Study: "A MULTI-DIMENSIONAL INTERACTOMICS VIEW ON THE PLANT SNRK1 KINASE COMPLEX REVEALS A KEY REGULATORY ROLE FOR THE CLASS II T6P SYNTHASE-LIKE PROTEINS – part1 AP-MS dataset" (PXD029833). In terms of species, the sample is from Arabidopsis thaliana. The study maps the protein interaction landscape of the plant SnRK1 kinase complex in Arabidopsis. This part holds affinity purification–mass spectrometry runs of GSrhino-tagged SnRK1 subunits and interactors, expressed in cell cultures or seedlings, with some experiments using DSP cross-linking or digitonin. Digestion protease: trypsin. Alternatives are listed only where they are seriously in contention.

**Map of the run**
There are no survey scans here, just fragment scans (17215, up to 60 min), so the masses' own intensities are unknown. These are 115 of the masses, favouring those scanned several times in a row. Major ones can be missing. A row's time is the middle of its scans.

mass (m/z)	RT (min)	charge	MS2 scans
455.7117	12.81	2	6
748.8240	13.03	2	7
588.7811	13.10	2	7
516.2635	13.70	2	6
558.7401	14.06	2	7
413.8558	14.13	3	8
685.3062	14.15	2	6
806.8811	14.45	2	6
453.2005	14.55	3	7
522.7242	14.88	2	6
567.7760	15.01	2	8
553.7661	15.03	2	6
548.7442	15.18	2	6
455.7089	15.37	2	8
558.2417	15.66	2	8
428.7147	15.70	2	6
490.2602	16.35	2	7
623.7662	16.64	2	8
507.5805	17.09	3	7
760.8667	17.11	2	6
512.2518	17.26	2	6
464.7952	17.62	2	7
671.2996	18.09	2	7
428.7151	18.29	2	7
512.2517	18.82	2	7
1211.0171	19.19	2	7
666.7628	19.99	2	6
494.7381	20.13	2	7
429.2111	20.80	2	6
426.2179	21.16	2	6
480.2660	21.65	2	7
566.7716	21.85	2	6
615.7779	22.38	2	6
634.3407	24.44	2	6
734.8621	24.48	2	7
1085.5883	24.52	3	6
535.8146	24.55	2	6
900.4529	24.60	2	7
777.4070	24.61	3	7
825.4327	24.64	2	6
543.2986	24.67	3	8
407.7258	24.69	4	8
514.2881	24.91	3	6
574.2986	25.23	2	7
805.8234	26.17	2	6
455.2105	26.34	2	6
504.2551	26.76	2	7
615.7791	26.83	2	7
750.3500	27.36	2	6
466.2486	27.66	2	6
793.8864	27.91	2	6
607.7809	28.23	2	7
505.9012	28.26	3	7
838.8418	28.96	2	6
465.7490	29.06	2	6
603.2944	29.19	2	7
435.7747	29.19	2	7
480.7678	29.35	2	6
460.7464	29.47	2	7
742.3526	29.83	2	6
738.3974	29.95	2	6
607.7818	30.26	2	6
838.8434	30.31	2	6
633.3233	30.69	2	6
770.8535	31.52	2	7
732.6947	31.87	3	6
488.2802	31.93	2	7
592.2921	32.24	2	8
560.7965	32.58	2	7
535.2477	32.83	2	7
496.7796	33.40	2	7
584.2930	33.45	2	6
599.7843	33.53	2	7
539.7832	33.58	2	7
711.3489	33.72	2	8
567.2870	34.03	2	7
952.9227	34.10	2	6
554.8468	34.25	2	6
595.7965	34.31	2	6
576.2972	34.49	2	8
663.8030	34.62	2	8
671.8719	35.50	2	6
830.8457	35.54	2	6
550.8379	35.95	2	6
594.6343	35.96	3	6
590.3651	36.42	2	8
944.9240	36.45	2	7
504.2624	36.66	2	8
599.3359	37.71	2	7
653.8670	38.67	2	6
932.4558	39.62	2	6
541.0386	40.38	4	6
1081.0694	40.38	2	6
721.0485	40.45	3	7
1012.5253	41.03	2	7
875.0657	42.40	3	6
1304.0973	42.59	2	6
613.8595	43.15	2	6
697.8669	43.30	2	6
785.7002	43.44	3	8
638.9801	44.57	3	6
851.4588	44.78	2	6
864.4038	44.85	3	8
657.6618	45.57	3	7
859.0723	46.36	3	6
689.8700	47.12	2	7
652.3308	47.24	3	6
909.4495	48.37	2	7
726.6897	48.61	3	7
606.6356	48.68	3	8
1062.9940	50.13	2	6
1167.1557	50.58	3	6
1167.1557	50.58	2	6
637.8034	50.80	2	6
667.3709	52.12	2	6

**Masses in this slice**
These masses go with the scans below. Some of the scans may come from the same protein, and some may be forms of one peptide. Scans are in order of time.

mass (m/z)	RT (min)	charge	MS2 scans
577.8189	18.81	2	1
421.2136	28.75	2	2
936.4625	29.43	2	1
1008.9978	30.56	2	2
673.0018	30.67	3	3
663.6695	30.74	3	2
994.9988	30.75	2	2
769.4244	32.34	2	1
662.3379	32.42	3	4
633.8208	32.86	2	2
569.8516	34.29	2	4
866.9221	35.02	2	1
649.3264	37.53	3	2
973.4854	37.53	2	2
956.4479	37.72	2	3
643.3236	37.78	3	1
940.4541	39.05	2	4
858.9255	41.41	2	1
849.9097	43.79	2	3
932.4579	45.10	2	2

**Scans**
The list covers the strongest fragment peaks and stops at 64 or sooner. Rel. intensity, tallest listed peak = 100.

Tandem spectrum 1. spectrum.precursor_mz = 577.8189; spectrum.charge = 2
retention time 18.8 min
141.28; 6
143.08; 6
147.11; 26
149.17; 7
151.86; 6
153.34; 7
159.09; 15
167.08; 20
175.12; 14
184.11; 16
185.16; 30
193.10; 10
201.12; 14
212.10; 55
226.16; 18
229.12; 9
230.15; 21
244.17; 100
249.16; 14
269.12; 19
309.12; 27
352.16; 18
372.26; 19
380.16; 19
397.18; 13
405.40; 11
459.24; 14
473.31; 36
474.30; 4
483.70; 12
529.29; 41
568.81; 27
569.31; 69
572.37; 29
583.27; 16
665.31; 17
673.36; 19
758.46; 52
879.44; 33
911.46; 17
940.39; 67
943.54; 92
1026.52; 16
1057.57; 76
Call: PNGGAWVTKPK (almost certain, 99%)
Peak annotations:
ion	m/z
y2	244.17
y9	943.54
y10	1057.57
precursor-NH3²⁺	569.31
b2	212.10
y6	758.46
y10²⁺	529.29
y4	473.31
y5	572.37
b4-NH3	309.12
precursor-H2O²⁺	568.81
y1	147.11
internal TK	230.15
b5-NH3	380.16
b3	269.12
y3	372.26
y2-H2O	226.16
b7-NH3	665.31
b6	583.27
a2	184.11
immonium W	159.09
internal VT	201.12
b5	397.18

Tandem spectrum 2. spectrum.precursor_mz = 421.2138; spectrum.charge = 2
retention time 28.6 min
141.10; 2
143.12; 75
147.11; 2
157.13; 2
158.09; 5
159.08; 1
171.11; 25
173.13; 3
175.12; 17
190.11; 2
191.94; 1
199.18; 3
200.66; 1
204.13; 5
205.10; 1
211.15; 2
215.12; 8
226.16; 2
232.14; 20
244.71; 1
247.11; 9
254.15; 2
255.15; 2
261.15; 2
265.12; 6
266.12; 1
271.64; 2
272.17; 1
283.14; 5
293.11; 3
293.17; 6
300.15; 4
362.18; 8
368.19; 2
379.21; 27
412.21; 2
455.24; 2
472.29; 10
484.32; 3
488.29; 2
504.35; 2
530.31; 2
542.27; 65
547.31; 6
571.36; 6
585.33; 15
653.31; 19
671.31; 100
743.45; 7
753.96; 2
Call: GLEYFGR (almost certain, 98%)
Peak annotations:
ion	m/z
y5	671.31
a2	143.12
y4	542.27
y3	379.21
b2	171.11
y2	232.14
y5-H2O	653.31
y1	175.12
y2-NH3	215.12
y3-NH3	362.18
internal EY-CO	265.12
y1-NH3	158.09
b3	300.15
internal EY	293.11
y4²⁺	271.64
precursor-H2O²⁺	412.21

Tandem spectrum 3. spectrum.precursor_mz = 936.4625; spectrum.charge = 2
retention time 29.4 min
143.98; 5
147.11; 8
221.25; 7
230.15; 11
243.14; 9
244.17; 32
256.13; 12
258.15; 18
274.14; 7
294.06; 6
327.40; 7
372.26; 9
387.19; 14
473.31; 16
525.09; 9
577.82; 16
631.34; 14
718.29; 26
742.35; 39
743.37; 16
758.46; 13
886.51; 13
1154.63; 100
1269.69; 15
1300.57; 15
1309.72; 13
Against scan 1, this peptide measures about 717.29 Da heavier. Recurring here: that scan's y1, y2, y3, y4 and y6.
Call: SGLETDDPNGGAWVTKPK (almost certain, 99%)
Peak annotations:
ion	m/z
y11	1154.63
y2	244.17
b7	718.29
b3	258.15
y14²⁺	743.37
y4	473.31
y11²⁺	577.82
b4	387.19
y8	886.51
y6	758.46
a3	230.15
internal LE	243.14
y3	372.26
y1	147.11

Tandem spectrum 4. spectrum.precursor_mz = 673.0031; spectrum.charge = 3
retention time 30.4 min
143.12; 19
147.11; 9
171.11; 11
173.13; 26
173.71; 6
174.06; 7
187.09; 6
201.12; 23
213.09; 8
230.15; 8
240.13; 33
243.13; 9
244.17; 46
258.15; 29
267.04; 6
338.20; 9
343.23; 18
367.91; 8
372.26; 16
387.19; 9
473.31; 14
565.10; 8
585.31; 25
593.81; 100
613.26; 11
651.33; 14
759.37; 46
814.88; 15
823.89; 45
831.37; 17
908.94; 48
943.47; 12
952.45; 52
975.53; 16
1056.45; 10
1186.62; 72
Compared with scan 3, this peptide measures about 145.08 Da heavier. Shared peaks include that scan's y1, y2, y3 and y4.
Call: LSGLETDDPNGGAW[Dioxidation]VTKPK (highly likely, 85%) / none of these (less likely, 15%)
Peak annotations:
ion	m/z
y11²⁺	593.81
y11	1186.62
y18²⁺	952.45
y17²⁺	908.94
y2	244.17
y14²⁺	759.37
y15²⁺	823.89
b3-H2O	240.13
b3	258.15
a2	173.13
b2	201.12
internal GL-CO	143.12
b8	831.37
y3	372.26
y9	975.53
y15-H2O²⁺	814.88
y12²⁺	651.33
y4	473.31
internal GL	171.11
y1	147.11
internal LE	243.13
internal SGLE	387.19
a3	230.15
internal DP	213.09

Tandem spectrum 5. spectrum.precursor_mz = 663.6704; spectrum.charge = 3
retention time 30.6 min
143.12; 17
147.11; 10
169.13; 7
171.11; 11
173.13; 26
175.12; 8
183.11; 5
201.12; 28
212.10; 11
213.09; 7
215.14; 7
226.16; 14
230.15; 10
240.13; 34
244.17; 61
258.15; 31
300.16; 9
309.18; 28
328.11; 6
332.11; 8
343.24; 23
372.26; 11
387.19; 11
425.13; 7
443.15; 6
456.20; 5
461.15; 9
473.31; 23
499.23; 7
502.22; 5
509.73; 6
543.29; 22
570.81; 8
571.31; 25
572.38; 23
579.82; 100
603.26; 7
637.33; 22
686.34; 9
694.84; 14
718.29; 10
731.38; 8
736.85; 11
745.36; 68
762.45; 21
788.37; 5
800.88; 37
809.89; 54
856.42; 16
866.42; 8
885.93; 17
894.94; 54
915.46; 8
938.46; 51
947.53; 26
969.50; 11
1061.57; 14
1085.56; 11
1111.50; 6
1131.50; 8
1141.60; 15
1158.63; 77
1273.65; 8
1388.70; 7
Relative to scan 4, the neutral mass is about 28.00 Da lighter. Shared peaks include that scan's b2, b3, y1, y2, y3 and y4. Moved by the same mass, divided by the ion's charge: that scan's y9 to 947.53, y11 to 1158.63, y11²⁺ to 579.82, y12²⁺ to 637.33, y14²⁺ to 745.36.
Call: LSGLETDDPNGGAW[Trp->Kynurenin]VTKPK (highly likely, 90%)
Peak annotations:
ion	m/z
y11²⁺	579.82
y11	1158.63
y14²⁺	745.36
y2	244.17
y17²⁺	894.94
y15²⁺	809.89
y18²⁺	938.46
y15-H2O²⁺	800.88
b3-H2O	240.13
b3	258.15
b2	201.12
y9	947.53
a2	173.13
y11-NH3²⁺	571.31
y5	572.38
y4	473.31
y12²⁺	637.33
y6	762.45
y17-H2O²⁺	885.93
internal GL-CO	143.12
y11-NH3	1141.60
y10	1061.57
y13²⁺	694.84
y2-H2O	226.16
internal PN	212.10
internal GL	171.11
internal SGLE	387.19
y3	372.26
y14-NH3²⁺	736.85
a3	230.15
y1	147.11
y13-NH3²⁺	686.34
internal ETDD	461.15
internal GLE	300.16
y16²⁺	866.42
internal TDD	332.11
y12	1273.65
y11-H2O²⁺	570.81
internal DP	213.09
internal DDP	328.11
b2-H2O	183.11

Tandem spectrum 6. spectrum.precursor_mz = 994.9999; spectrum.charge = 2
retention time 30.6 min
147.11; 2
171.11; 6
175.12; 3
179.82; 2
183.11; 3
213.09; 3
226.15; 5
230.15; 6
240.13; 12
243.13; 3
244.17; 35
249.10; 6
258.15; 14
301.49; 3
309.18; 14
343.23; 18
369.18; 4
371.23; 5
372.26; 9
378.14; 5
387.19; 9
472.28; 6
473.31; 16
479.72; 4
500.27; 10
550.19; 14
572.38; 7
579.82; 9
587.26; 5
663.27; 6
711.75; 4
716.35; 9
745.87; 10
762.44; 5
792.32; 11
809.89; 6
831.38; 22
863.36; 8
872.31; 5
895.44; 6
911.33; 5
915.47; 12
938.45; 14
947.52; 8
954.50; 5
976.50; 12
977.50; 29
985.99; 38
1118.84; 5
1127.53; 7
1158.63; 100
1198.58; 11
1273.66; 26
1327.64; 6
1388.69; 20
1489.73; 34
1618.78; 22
The same neutral mass as scan 5, at another charge and at about the same time. Recurring here: scan 5's y5, y6, y9, y11, y11²⁺, y12, y15²⁺ and y18²⁺.
Call: LSGLETDDPNGGAW[Trp->Kynurenin]VTKPK (highly likely, 90%)
Peak annotations:
ion	m/z
y11	1158.63
precursor-H2O²⁺	985.99
y2	244.17
y14	1489.73
y12	1273.66
b8	831.38
y15	1618.78
y13	1388.69
a4	343.23
y4	473.31
y18²⁺	938.45
b3	258.15
b3-H2O	240.13
b5	500.27
internal SGLE	387.19
y3	372.26
b7	716.35
y11²⁺	579.82
y9	947.52
y5	572.38
y15²⁺	809.89
a3	230.15
a5	472.28
internal GL	171.11
b4	371.23
y2-H2O	226.15
internal PNGGAW[Trp->Kynurenin]	587.26
y6	762.44
internal LE	243.13
b2-H2O	183.11
internal DP	213.09
y1	147.11

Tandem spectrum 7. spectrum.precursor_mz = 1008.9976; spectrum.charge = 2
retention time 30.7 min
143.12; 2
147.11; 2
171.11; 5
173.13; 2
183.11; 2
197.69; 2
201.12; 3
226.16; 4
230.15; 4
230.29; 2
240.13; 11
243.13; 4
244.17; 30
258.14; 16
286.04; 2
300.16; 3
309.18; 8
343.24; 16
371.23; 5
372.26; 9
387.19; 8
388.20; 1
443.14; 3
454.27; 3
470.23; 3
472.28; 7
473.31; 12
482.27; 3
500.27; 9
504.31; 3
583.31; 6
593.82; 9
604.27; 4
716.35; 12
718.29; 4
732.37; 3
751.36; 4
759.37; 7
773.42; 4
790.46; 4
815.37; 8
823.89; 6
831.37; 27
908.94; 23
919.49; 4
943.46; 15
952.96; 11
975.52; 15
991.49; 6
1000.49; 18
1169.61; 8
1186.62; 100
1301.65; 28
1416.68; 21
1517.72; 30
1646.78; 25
Same neutral mass as scan 4, at another charge and at about the same time. Shared peaks include that scan's y3, y4, y9, y11, y11²⁺, y14²⁺, y15²⁺ and y17²⁺.
Call: LSGLETDDPNGGAW[Dioxidation]VTKPK (highly likely, 85%) / none of these (less likely, 15%)
Peak annotations:
ion	m/z
y11	1186.62
y2	244.17
y14	1517.72
y12	1301.65
b8	831.37
y17²⁺	908.94
y13	1416.68
precursor-NH3²⁺	1000.49
b3	258.14
a4	343.24
y9	975.52
y4	473.31
b7	716.35
b3-H2O	240.13
y11²⁺	593.82
b5	500.27
y3	372.26
y15-NH3²⁺	815.37
internal SGLE	387.19
y14²⁺	759.37
a5	472.28
y15²⁺	823.89
b6-H2O	583.31
b4	371.23
internal GL	171.11
a3	230.15
y2-H2O	226.16
internal LE	243.13
y6-NH3	773.42
internal GLE	300.16
b2	201.12
internal GL-CO	143.12
a2	173.13
b2-H2O	183.11
y1	147.11

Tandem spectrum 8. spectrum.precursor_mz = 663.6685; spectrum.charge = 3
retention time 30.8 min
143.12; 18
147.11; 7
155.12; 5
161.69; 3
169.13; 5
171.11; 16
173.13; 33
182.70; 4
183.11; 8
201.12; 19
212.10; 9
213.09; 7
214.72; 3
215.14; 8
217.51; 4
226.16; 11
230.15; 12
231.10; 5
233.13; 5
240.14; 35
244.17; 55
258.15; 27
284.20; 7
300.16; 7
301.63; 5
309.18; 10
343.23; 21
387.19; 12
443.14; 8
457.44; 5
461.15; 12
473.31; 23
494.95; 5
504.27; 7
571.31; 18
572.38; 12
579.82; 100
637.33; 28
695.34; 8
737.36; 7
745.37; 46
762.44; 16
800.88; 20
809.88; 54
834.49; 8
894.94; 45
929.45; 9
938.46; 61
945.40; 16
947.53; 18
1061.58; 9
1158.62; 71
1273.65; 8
The same neutral mass as scan 6, at another charge and at about the same time. Recurring here: scan 6's y4, y5, y9, y11, y11²⁺, y12, y15²⁺ and y18²⁺.
Call: LSGLETDDPNGGAW[Trp->Kynurenin]VTKPK (highly likely, 90%)
Peak annotations:
ion	m/z
y11²⁺	579.82
y11	1158.62
y18²⁺	938.46
y2	244.17
y15²⁺	809.88
y14²⁺	745.37
y17²⁺	894.94
b3-H2O	240.14
a2	173.13
y12²⁺	637.33
b3	258.15
y4	473.31
y15-H2O²⁺	800.88
b2	201.12
internal GL-CO	143.12
y9	947.53
y11-NH3²⁺	571.31
internal GL	171.11
internal SGLE	387.19
internal ETDD	461.15
a3	230.15
y5	572.38
y2-H2O	226.16
y10	1061.58
internal PN	212.10
y18-H2O²⁺	929.45
b2-H2O	183.11
y12	1273.65
internal DP	213.09
internal GLE	300.16
y1	147.11
internal ET	231.10

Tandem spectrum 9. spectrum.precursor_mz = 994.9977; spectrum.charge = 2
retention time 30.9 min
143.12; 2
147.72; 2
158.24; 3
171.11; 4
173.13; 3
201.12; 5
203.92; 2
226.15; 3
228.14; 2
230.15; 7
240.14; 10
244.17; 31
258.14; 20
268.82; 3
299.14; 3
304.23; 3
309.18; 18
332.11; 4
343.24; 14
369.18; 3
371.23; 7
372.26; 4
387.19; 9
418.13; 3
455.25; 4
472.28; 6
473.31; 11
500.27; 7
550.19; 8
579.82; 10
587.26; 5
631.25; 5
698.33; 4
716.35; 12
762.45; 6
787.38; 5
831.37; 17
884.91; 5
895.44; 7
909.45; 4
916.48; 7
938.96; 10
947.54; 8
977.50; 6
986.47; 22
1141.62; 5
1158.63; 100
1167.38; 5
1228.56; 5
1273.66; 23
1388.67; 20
The same neutral mass as scan 8, in a different charge state and at about the same time. Recurring here: that scan's b2, b3, y2, y4, y9, y11, y11²⁺ and y12.
Call: LSGLETDDPNGGAW[Trp->Kynurenin]VTKPK (highly likely, 85%) / none of these (less likely, 15%)
Peak annotations:
ion	m/z
y11	1158.63
y2	244.17
y12	1273.66
y13	1388.67
b3	258.14
b8	831.37
a4	343.24
b7	716.35
y4	473.31
y11²⁺	579.82
b3-H2O	240.14
internal SGLE	387.19
y9	947.54
a3	230.15
b5	500.27
b4	371.23
a5	472.28
y6	762.45
internal PNGGAW[Trp->Kynurenin]	587.26
b2	201.12
y3	372.26
internal GL	171.11
internal TDD	332.11
y2-H2O	226.15
a2	173.13
internal GL-CO	143.12

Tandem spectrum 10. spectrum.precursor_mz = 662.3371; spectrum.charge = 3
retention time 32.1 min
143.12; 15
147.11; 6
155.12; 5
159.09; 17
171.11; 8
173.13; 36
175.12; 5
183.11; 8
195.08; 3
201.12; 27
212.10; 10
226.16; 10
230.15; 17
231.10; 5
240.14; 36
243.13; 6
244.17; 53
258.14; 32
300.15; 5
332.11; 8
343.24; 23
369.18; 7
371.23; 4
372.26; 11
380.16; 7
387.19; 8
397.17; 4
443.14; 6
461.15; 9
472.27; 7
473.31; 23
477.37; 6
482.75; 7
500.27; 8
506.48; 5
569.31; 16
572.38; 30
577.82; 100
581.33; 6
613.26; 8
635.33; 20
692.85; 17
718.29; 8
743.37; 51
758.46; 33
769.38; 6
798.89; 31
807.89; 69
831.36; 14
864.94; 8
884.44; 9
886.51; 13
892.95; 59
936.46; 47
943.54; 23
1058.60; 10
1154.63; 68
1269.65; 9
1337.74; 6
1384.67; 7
Relative to scan 9, this peptide measures about 3.99 Da lighter. The peaks in common include scan 9's b2, b3, b4, b5, b8, y2, y3 and y4. Moved by the same mass, divided by the ion's charge: scan 9's y6 to 758.46, y9 to 943.54, y11 to 1154.63, y11²⁺ to 577.82, y12 to 1269.65.
Call: LSGLETDDPNGGAWVTKPK (almost certain, 99%)
Peak annotations:
ion	m/z
y11²⁺	577.82
y15²⁺	807.89
y11	1154.63
y17²⁺	892.95
y2	244.17
y14²⁺	743.37
y18²⁺	936.46
a2	173.13
b3-H2O	240.14
y6	758.46
b3	258.14
y15-H2O²⁺	798.89
y5	572.38
b2	201.12
y4	473.31
a4	343.24
y9	943.54
y12²⁺	635.33
immonium W	159.09
a3	230.15
y13²⁺	692.85
y11-NH3²⁺	569.31
internal GL-CO	143.12
b8	831.36
y8	886.51
y3	372.26
internal PN	212.10
y2-H2O	226.16
y17-NH3²⁺	884.44
internal ETDD	461.15
y12	1269.65
b5	500.27
internal GL	171.11
internal SGLE	387.19
internal TDD	332.11
b2-H2O	183.11
y9²⁺	472.27
y1	147.11
internal LE	243.13
internal GLE	300.15
internal ET	231.10
b4	371.23

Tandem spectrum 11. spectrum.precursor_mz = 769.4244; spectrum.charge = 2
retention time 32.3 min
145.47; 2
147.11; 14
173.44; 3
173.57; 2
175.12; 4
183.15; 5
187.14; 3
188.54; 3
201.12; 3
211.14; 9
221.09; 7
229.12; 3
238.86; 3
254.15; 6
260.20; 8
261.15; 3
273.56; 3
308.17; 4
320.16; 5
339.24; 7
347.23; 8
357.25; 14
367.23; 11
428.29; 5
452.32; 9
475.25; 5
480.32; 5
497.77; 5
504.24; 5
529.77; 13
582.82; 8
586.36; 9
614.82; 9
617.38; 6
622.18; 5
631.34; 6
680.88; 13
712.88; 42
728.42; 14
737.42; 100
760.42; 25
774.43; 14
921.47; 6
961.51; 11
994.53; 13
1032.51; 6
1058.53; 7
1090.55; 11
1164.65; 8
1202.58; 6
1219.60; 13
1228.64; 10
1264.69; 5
Call: LPVGIHM[Oxidation]GQIESIK (almost certain, 99%)
Peak annotations:
ion	m/z
precursor-CH4SO²⁺	737.42
y13²⁺	712.88
precursor-H2O²⁺	760.42
y7	774.43
y1	147.11
y9-CH4SO	994.53
y9²⁺	529.77
y13-CH4SO²⁺	680.88
b4	367.23
y11	1228.64
a5	452.32
b2	211.14
y11²⁺	614.82
y3	347.23
y11-CH4SO²⁺	582.82
y2	260.20
y9	1058.53
a4	339.24
b6	617.38
y8	921.47
internal PVG	254.15
y9-CH4SO²⁺	497.77
b9²⁺	475.25
a2	183.15
b5	480.32
internal GIH	308.17

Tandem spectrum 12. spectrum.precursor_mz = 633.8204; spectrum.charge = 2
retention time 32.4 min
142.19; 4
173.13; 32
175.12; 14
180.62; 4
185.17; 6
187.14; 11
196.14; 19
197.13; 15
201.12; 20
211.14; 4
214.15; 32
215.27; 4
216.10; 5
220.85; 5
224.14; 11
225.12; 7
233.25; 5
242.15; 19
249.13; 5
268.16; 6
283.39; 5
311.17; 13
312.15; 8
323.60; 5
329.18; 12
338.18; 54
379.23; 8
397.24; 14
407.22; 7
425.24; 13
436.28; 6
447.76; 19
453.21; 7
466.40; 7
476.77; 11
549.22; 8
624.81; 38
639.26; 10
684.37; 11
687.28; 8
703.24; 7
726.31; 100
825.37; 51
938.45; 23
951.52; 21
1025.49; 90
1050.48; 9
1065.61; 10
Call: QLSLVSADDYR (almost certain, 99%)
Peak annotations:
ion	m/z
y6	726.31
y9	1025.49
y2	338.18
y7	825.37
precursor-H2O²⁺	624.81
internal LS-CO	173.13
a2	214.15
y8	938.45
internal LS	201.12
b2	242.15
y1	175.12
b4-NH3	425.24
b3-H2O	311.17
b3	329.18
b2-H2O	224.14
y5	639.26
b3-NH3	312.15
y3	453.21
b2-NH3	225.12

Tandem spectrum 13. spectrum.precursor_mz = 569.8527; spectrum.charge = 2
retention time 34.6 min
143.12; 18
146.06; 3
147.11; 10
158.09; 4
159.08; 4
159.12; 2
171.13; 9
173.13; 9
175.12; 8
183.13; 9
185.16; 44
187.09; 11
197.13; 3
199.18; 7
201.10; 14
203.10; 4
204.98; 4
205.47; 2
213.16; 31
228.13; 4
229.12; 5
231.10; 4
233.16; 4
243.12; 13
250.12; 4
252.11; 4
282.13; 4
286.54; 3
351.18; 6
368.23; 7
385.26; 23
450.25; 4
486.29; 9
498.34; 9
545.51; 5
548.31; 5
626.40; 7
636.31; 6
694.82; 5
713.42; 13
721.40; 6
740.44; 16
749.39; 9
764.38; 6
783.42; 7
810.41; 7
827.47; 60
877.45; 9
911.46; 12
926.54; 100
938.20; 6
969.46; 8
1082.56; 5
Call: IVVSNQLPLR (almost certain, 99%)
Peak annotations:
ion	m/z
y8	926.54
y7	827.47
a2	185.16
b2	213.16
y3	385.26
y6	740.44
y4	498.34
y1	175.12
y3-NH3	368.23
y5	626.40
y1-NH3	158.09

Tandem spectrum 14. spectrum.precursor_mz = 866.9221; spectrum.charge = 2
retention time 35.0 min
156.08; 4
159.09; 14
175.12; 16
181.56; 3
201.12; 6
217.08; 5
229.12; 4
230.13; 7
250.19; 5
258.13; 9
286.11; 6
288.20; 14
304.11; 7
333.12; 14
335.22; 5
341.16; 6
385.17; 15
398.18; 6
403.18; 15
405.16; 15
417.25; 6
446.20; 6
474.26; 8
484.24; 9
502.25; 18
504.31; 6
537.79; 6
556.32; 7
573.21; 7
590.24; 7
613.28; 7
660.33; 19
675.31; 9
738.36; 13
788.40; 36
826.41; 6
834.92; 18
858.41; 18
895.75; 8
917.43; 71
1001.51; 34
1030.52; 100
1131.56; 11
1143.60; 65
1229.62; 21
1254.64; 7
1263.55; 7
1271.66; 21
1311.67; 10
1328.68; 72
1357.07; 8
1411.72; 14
Call: WAM[Oxidation]GQLLEQNEELR (almost certain, 99%)
Peak annotations:
ion	m/z
y8	1030.52
y11	1328.68
y7	917.43
y9	1143.60
y6	788.40
y10	1271.66
y5	660.33
precursor-CH4SO²⁺	834.92
precursor-NH3²⁺	858.41
y1	175.12
b3	405.16
y12-CH4SO	1411.72
internal M[Oxidation]GQ	333.12
immonium W	159.09
y2	288.20
y12²⁺	738.36
y11-NH3	1311.67
b2	258.13
y10-NH3	1254.64
a2	230.13
b5-NH3	573.21
b5	590.24
y3	417.25
b3-CH4SO	341.16
b4-CH4SO	398.18

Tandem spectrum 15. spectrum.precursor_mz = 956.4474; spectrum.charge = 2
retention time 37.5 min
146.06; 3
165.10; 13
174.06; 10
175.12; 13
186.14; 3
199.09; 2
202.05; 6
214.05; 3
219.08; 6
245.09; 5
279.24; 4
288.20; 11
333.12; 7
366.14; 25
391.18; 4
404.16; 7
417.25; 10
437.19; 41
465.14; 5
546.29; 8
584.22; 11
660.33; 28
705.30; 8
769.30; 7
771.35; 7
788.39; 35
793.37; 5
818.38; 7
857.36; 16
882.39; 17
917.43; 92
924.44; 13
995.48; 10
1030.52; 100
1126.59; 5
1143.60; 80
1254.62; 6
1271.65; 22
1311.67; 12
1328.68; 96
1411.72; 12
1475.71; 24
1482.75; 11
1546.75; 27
Compared with scan 14, the neutral mass is about 179.05 Da heavier. The peaks in common include scan 14's y3, y5, y6, y7, y8, y9, y10 and y11. Shifted by that mass: scan 14's b3 to 584.22 (b4 here), b5 to 769.30 (b6 here).
Call: FW[Dioxidation]AM[Oxidation]GQLLEQNEELR (highly likely, 90%)
Peak annotations:
ion	m/z
y8	1030.52
y11	1328.68
y7	917.43
y9	1143.60
b3	437.19
y6	788.39
y5	660.33
y13	1546.75
b2	366.14
y12	1475.71
y10	1271.65
b7	882.39
y1	175.12
y11-NH3	1311.67
y12-CH4SO	1411.72
b4	584.22
y13-CH4SO	1482.75
y2	288.20
y3	417.25
b8	995.48
y4	546.29
b6-CH4SO	705.30
b6	769.30
internal M[Oxidation]GQ	333.12
internal AM[Oxidation]GQ	404.16
y6-NH3	771.35
b7-CH4SO	818.38
y10-NH3	1254.62
internal AM[Oxidation]	219.08
y9-NH3	1126.59

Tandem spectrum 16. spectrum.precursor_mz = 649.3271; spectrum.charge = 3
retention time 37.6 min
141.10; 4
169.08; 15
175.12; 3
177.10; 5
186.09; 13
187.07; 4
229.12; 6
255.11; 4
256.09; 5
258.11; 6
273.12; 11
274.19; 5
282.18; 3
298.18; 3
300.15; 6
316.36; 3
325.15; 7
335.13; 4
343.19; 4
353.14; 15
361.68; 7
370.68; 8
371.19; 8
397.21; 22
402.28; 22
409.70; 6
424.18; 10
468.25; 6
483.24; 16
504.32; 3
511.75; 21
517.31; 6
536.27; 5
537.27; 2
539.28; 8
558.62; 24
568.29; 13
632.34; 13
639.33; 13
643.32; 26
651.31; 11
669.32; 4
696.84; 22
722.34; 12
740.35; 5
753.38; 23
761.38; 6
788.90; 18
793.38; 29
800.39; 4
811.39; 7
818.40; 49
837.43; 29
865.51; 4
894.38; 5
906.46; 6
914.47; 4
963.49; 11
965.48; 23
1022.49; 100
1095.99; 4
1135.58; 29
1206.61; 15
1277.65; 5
Call: QGSPALDAALGFGEDDVRK (almost certain, 99%)
Peak annotations:
ion	m/z
y9	1022.49
y7	818.40
y10	1135.58
b9-H2O	793.38
y16²⁺	837.43
precursor-H2O³⁺	643.32
y16³⁺	558.62
y14²⁺	753.38
y8	965.48
y13²⁺	696.84
y3	402.28
internal PALD	397.21
y9²⁺	511.75
y15²⁺	788.90
y8²⁺	483.24
y11	1206.61
b4-NH3	353.14
y10²⁺	568.29
y5	632.34
y12²⁺	639.33
b2	186.09
b8-H2O	722.34
b11-H2O	963.49
b3	273.12
b7-H2O	651.31
b5-NH3	424.18
internal ALDA	371.19
internal PALDAA	539.28
b9	811.39
y7²⁺	409.70
internal DAA	258.11
y6	761.38
b10-H2O	906.46
internal PALDA	468.25
y4	517.31
internal LD	229.12
internal ALD	300.15
b8	740.35
b3-NH3	256.09
y12	1277.65
y7-H2O	800.39
internal DA	187.07
b7	669.32
b3-H2O	255.11
internal PAL	282.18
b6-NH3	537.27

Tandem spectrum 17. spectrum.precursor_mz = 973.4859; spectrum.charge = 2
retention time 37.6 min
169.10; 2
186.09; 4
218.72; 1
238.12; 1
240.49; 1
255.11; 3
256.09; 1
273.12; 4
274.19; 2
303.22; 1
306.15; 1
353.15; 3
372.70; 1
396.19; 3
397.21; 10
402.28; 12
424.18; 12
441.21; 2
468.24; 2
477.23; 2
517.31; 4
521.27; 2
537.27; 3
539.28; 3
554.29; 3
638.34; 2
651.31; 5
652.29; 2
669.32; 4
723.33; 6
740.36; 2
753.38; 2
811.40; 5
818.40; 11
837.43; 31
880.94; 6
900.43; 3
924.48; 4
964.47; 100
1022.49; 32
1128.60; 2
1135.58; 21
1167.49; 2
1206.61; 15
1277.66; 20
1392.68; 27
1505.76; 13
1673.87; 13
Same neutral mass as scan 16, in a different charge state and at about the same time. The peaks in common include that scan's y4, y7, y9, y10, y11, y12, y14²⁺ and y16²⁺.
Call: QGSPALDAALGFGEDDVRK (almost certain, 99%)
Peak annotations:
ion	m/z
precursor-H2O²⁺	964.47
y9	1022.49
y16²⁺	837.43
y13	1392.68
y10	1135.58
y12	1277.66
y11	1206.61
y16	1673.87
y14	1505.76
y3	402.28
b5-NH3	424.18
y7	818.40
internal PALD	397.21
y17²⁺	880.94
b8-NH3	723.33
b7-H2O	651.31
b9	811.40
b3	273.12
y4	517.31
b10	924.48
b7	669.32
b2	186.09
b4-NH3	353.15
b6-NH3	537.27
b6	554.29
internal PALDAA	539.28
b18²⁺	900.43
b3-H2O	255.11
y14²⁺	753.38
internal PA	169.10
b7-NH3	652.29
b8	740.36
b5	441.21
y2	303.22
b3-NH3	256.09

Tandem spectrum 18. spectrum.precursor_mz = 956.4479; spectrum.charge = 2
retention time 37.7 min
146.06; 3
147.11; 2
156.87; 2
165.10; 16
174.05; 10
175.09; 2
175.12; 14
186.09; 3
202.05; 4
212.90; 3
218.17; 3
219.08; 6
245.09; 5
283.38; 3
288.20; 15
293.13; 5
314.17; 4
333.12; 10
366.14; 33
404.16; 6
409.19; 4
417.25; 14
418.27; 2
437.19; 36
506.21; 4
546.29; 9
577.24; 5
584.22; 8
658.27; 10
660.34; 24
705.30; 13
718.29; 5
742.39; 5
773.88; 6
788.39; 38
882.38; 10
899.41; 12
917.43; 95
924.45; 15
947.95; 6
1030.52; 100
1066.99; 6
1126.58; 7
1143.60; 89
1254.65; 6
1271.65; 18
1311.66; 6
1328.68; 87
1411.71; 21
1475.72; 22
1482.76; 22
The same precursor as scan 15 and at about the same time. The peaks in common include scan 15's y5, y6, y7, y8, y9, y10, y11 and y12.
Call: FW[Dioxidation]AM[Oxidation]GQLLEQNEELR (highly likely, 90%)
Peak annotations:
ion	m/z
y8	1030.52
y7	917.43
y9	1143.60
y11	1328.68
y6	788.39
b3	437.19
b2	366.14
y5	660.34
y13-CH4SO	1482.76
y12	1475.72
y12-CH4SO	1411.71
y10	1271.65
precursor-CH4SO²⁺	924.45
y2	288.20
y1	175.12
y3	417.25
b6-CH4SO	705.30
y7-H2O	899.41
internal M[Oxidation]GQ	333.12
b7	882.38
y4	546.29
b4	584.22
y9-NH3	1126.58
y11-NH3	1311.66
internal AM[Oxidation]	219.08
internal AM[Oxidation]GQ	404.16
y13²⁺	773.88
b5-CH4SO	577.24
a3	409.19
internal GQ	186.09

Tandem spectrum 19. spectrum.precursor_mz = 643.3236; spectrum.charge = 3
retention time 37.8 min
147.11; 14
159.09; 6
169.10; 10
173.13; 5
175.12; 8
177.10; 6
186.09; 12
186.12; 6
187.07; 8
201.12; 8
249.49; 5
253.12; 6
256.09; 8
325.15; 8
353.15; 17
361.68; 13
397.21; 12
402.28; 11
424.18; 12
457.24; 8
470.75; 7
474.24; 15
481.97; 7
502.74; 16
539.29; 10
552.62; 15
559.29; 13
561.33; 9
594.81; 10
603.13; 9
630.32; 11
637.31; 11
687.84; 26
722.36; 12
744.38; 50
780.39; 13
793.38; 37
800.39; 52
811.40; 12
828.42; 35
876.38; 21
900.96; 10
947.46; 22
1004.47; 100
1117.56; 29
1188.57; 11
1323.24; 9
Call: QGSPALDAALGFGED[Dehydrated]DVRK (about even, 40%) / QGSPALDAALGFGEDD[Dehydrated]VRK (about even, 40%) / QGSPALDAALGFGE[Dehydrated]DDVRK (less likely, 15%)
Peak annotations for the leading candidate:
ion	m/z
y9	1004.47
y7	800.39
y14²⁺	744.38
b9-H2O	793.38
y16²⁺	828.42
y10	1117.56
y13²⁺	687.84
y8	947.46
b4-NH3	353.15
y9²⁺	502.74
y16³⁺	552.62
y8²⁺	474.24
y1	147.11
y10²⁺	559.29
b8-H2O	722.36
b9	811.40
b5-NH3	424.18
internal PALD	397.21
b2	186.09
precursor-H2O³⁺	637.31
y3	402.28
y12²⁺	630.32
internal PA	169.10
internal PALDAA	539.29
y11²⁺	594.81
internal DA	187.07
b3-NH3	256.09

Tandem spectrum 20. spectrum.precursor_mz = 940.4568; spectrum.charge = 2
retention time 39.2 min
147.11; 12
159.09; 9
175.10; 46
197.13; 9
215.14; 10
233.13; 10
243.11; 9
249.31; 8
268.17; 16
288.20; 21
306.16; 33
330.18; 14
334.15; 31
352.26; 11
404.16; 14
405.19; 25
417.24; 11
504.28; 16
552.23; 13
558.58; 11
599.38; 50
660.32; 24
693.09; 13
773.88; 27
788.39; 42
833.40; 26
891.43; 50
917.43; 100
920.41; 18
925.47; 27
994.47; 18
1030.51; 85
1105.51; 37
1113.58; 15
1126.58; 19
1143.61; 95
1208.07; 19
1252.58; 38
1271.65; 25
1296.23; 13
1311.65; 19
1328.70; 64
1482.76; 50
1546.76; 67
Relative to scan 15, the neutral mass is about 31.98 Da lighter. Recurring here: that scan's y5, y6, y7, y8, y9, y10, y11 and y13. Moved by the same mass: scan 15's b2 to 334.15, b4 to 552.23.
Call: FWAM[Oxidation]GQLLEQNEELR (almost certain, 99%)
Peak annotations:
ion	m/z
y7	917.43
y9	1143.61
y8	1030.51
y13	1546.76
y11	1328.70
y13-CH4SO	1482.76
y6	788.39
a2	306.16
b2	334.15
y13²⁺	773.88
y10	1271.65
b3	405.19
y5	660.32
y2	288.20
y9-NH3	1126.58
y11-NH3	1311.65
internal AM[Oxidation]GQ	404.16
b4	552.23
y3	417.24
immonium W	159.09
internal QN	243.11

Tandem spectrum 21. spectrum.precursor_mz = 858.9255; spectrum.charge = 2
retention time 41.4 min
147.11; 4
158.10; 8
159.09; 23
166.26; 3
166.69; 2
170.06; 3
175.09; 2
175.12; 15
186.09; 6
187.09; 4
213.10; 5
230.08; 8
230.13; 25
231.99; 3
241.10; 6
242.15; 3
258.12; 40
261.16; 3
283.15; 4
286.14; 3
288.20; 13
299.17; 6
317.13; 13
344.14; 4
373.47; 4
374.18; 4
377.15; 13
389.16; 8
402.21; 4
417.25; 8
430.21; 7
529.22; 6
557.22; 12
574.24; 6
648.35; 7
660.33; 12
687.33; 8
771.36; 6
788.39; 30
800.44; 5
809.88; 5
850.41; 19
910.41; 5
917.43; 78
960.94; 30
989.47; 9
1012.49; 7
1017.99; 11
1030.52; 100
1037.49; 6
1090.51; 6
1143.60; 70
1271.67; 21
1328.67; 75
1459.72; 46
Relative to scan 14, the neutral mass is about 15.99 Da lighter. The peaks in common include scan 14's y2, y3, y5, y6, y7, y8, y9 and y11. Shifted by that mass: scan 14's b3 to 389.16, b5 to 574.24.
Call: WAMGQLLEQNEELR (almost certain, 99%)
Peak annotations:
ion	m/z
y8	1030.52
y7	917.43
y11	1328.67
y9	1143.60
y12	1459.72
b2	258.12
y6	788.39
a2	230.13
immonium W	159.09
precursor-NH3²⁺	850.41
y1	175.12
internal MGQ	317.13
y2	288.20
y5	660.33
b5-NH3	557.22
b6	687.33
y3	417.25
b3	389.16
internal MGQL	430.21
internal GQL	299.17
y6-NH3	771.36
internal GQ	186.09
b5	574.24
internal QL	242.15

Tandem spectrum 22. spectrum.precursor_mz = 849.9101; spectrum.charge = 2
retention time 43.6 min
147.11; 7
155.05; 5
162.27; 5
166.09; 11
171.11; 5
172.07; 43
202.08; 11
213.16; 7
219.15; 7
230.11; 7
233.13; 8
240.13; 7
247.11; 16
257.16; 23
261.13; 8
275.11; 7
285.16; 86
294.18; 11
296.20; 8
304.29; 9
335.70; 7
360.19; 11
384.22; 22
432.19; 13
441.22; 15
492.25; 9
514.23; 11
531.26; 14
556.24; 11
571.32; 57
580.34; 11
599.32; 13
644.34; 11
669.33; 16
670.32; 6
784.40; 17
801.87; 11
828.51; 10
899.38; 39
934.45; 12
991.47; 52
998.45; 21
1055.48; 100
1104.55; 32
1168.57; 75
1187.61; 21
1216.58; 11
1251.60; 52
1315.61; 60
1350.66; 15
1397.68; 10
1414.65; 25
Call: GNIVM[Oxidation]LGVDDLDM[Oxidation]FK (almost certain, 99%)
Peak annotations:
ion	m/z
y9	1055.48
b3	285.16
y10	1168.57
y11	1315.61
y11-CH4SO	1251.60
y9-CH4SO	991.47
b2	172.07
y7	899.38
y10-CH4SO	1104.55
y12	1414.65
a3	257.16
b4	384.22
y8	998.45
internal VM[Oxidation]	247.11
y5	669.33
y12-CH4SO	1350.66
y3	441.22
b5	531.26
y8-CH4SO	934.45
b6-CH4SO	580.34
b6	644.34
b5-NH3	514.23
y4	556.24
y2	294.18
internal M[Oxidation]L-CO	233.13
internal M[Oxidation]L	261.13
internal IV	213.16
y1	147.11
internal LG	171.11
b2-NH3	155.05

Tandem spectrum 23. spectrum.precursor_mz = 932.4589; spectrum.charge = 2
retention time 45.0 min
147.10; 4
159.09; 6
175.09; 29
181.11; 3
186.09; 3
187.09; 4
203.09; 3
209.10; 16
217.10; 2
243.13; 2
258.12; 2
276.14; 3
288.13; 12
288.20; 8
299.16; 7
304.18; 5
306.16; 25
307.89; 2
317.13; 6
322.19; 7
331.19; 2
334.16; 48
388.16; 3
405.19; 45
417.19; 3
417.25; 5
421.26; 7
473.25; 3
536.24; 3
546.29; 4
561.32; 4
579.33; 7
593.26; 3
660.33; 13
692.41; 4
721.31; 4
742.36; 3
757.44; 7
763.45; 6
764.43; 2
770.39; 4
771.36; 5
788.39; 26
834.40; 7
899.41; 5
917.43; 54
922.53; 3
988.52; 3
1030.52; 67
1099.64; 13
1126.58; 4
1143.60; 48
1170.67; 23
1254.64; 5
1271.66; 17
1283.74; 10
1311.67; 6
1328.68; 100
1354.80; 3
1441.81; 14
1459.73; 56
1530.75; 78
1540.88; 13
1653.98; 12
Relative to scan 20, this peptide measures about 16.00 Da lighter. The peaks in common include scan 20's y3, y5, y6, y7, y8, y9, y10 and y11. Shifted by that mass: scan 20's b4 to 536.24, y13 to 1530.75.
Call: FWAMGQLLEQNEELR (almost certain, 99%)
Peak annotations:
ion	m/z
y11	1328.68
y13	1530.75
y8	1030.52
y12	1459.73
y7	917.43
b2	334.16
y9	1143.60
b3	405.19
y6	788.39
a2	306.16
y10	1271.66
y5	660.33
y2	288.20
b7	834.40
immonium W	159.09
internal MGQ	317.13
y10-NH3	1254.64
y3	417.25
y6-NH3	771.36
y9-NH3	1126.58
y6-H2O	770.39
y4	546.29
b6	721.31
internal AM	203.09
internal GQ	186.09
internal AMGQ	388.16
b4	536.24
internal WA	258.12
internal LE	243.13

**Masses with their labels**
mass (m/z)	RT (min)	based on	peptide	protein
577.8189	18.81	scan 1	PNGGAWVTKPK	TPS11
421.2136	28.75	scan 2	GLEYFGR	TPS11
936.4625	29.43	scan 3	SGLETDDPNGGAWVTKPK	TPS11
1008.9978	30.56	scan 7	LSGLETDDPNGGAW[Dioxidation]VTKPK	TPS11
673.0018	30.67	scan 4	LSGLETDDPNGGAW[Dioxidation]VTKPK	TPS11
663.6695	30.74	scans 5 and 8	LSGLETDDPNGGAW[Trp->Kynurenin]VTKPK	TPS11
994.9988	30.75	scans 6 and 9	LSGLETDDPNGGAW[Trp->Kynurenin]VTKPK	TPS11
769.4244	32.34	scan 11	LPVGIHM[Oxidation]GQIESIK	TPS11
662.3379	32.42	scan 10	LSGLETDDPNGGAWVTKPK	TPS11
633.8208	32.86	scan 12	QLSLVSADDYR	TPS11
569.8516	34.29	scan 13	IVVSNQLPLR	TPS11
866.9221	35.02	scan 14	WAM[Oxidation]GQLLEQNEELR	TPS11
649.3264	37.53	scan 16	QGSPALDAALGFGEDDVRK	TPS11
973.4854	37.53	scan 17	QGSPALDAALGFGEDDVRK	TPS11
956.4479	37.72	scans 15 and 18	FW[Dioxidation]AM[Oxidation]GQLLEQNEELR	TPS11
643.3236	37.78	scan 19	QGSPALDAALGFGED[Dehydrated]DVRK (site uncertain)	TPS11
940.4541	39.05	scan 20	FWAM[Oxidation]GQLLEQNEELR	TPS11
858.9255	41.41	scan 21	WAMGQLLEQNEELR	TPS11
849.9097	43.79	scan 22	GNIVM[Oxidation]LGVDDLDM[Oxidation]FK	TPS11
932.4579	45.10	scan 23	FWAMGQLLEQNEELR	TPS11

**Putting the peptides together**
- Scans 1, 2, 3, 4, 5, 6, 7, 8, 9, 10, 11, 12, 13, 14, 15, 16, 17, 18, 19, 20, 21, 22 and 23: 11 peptides of Probable alpha,alpha-trehalose-phosphate synthase [UDP-forming] 11 (TPS11, Q9ZV48). These scans cover residues 9-19, 33-51, 53-62, 280-286, 293-306, 324-338, 344-358 and 447-465 of its 862 residues.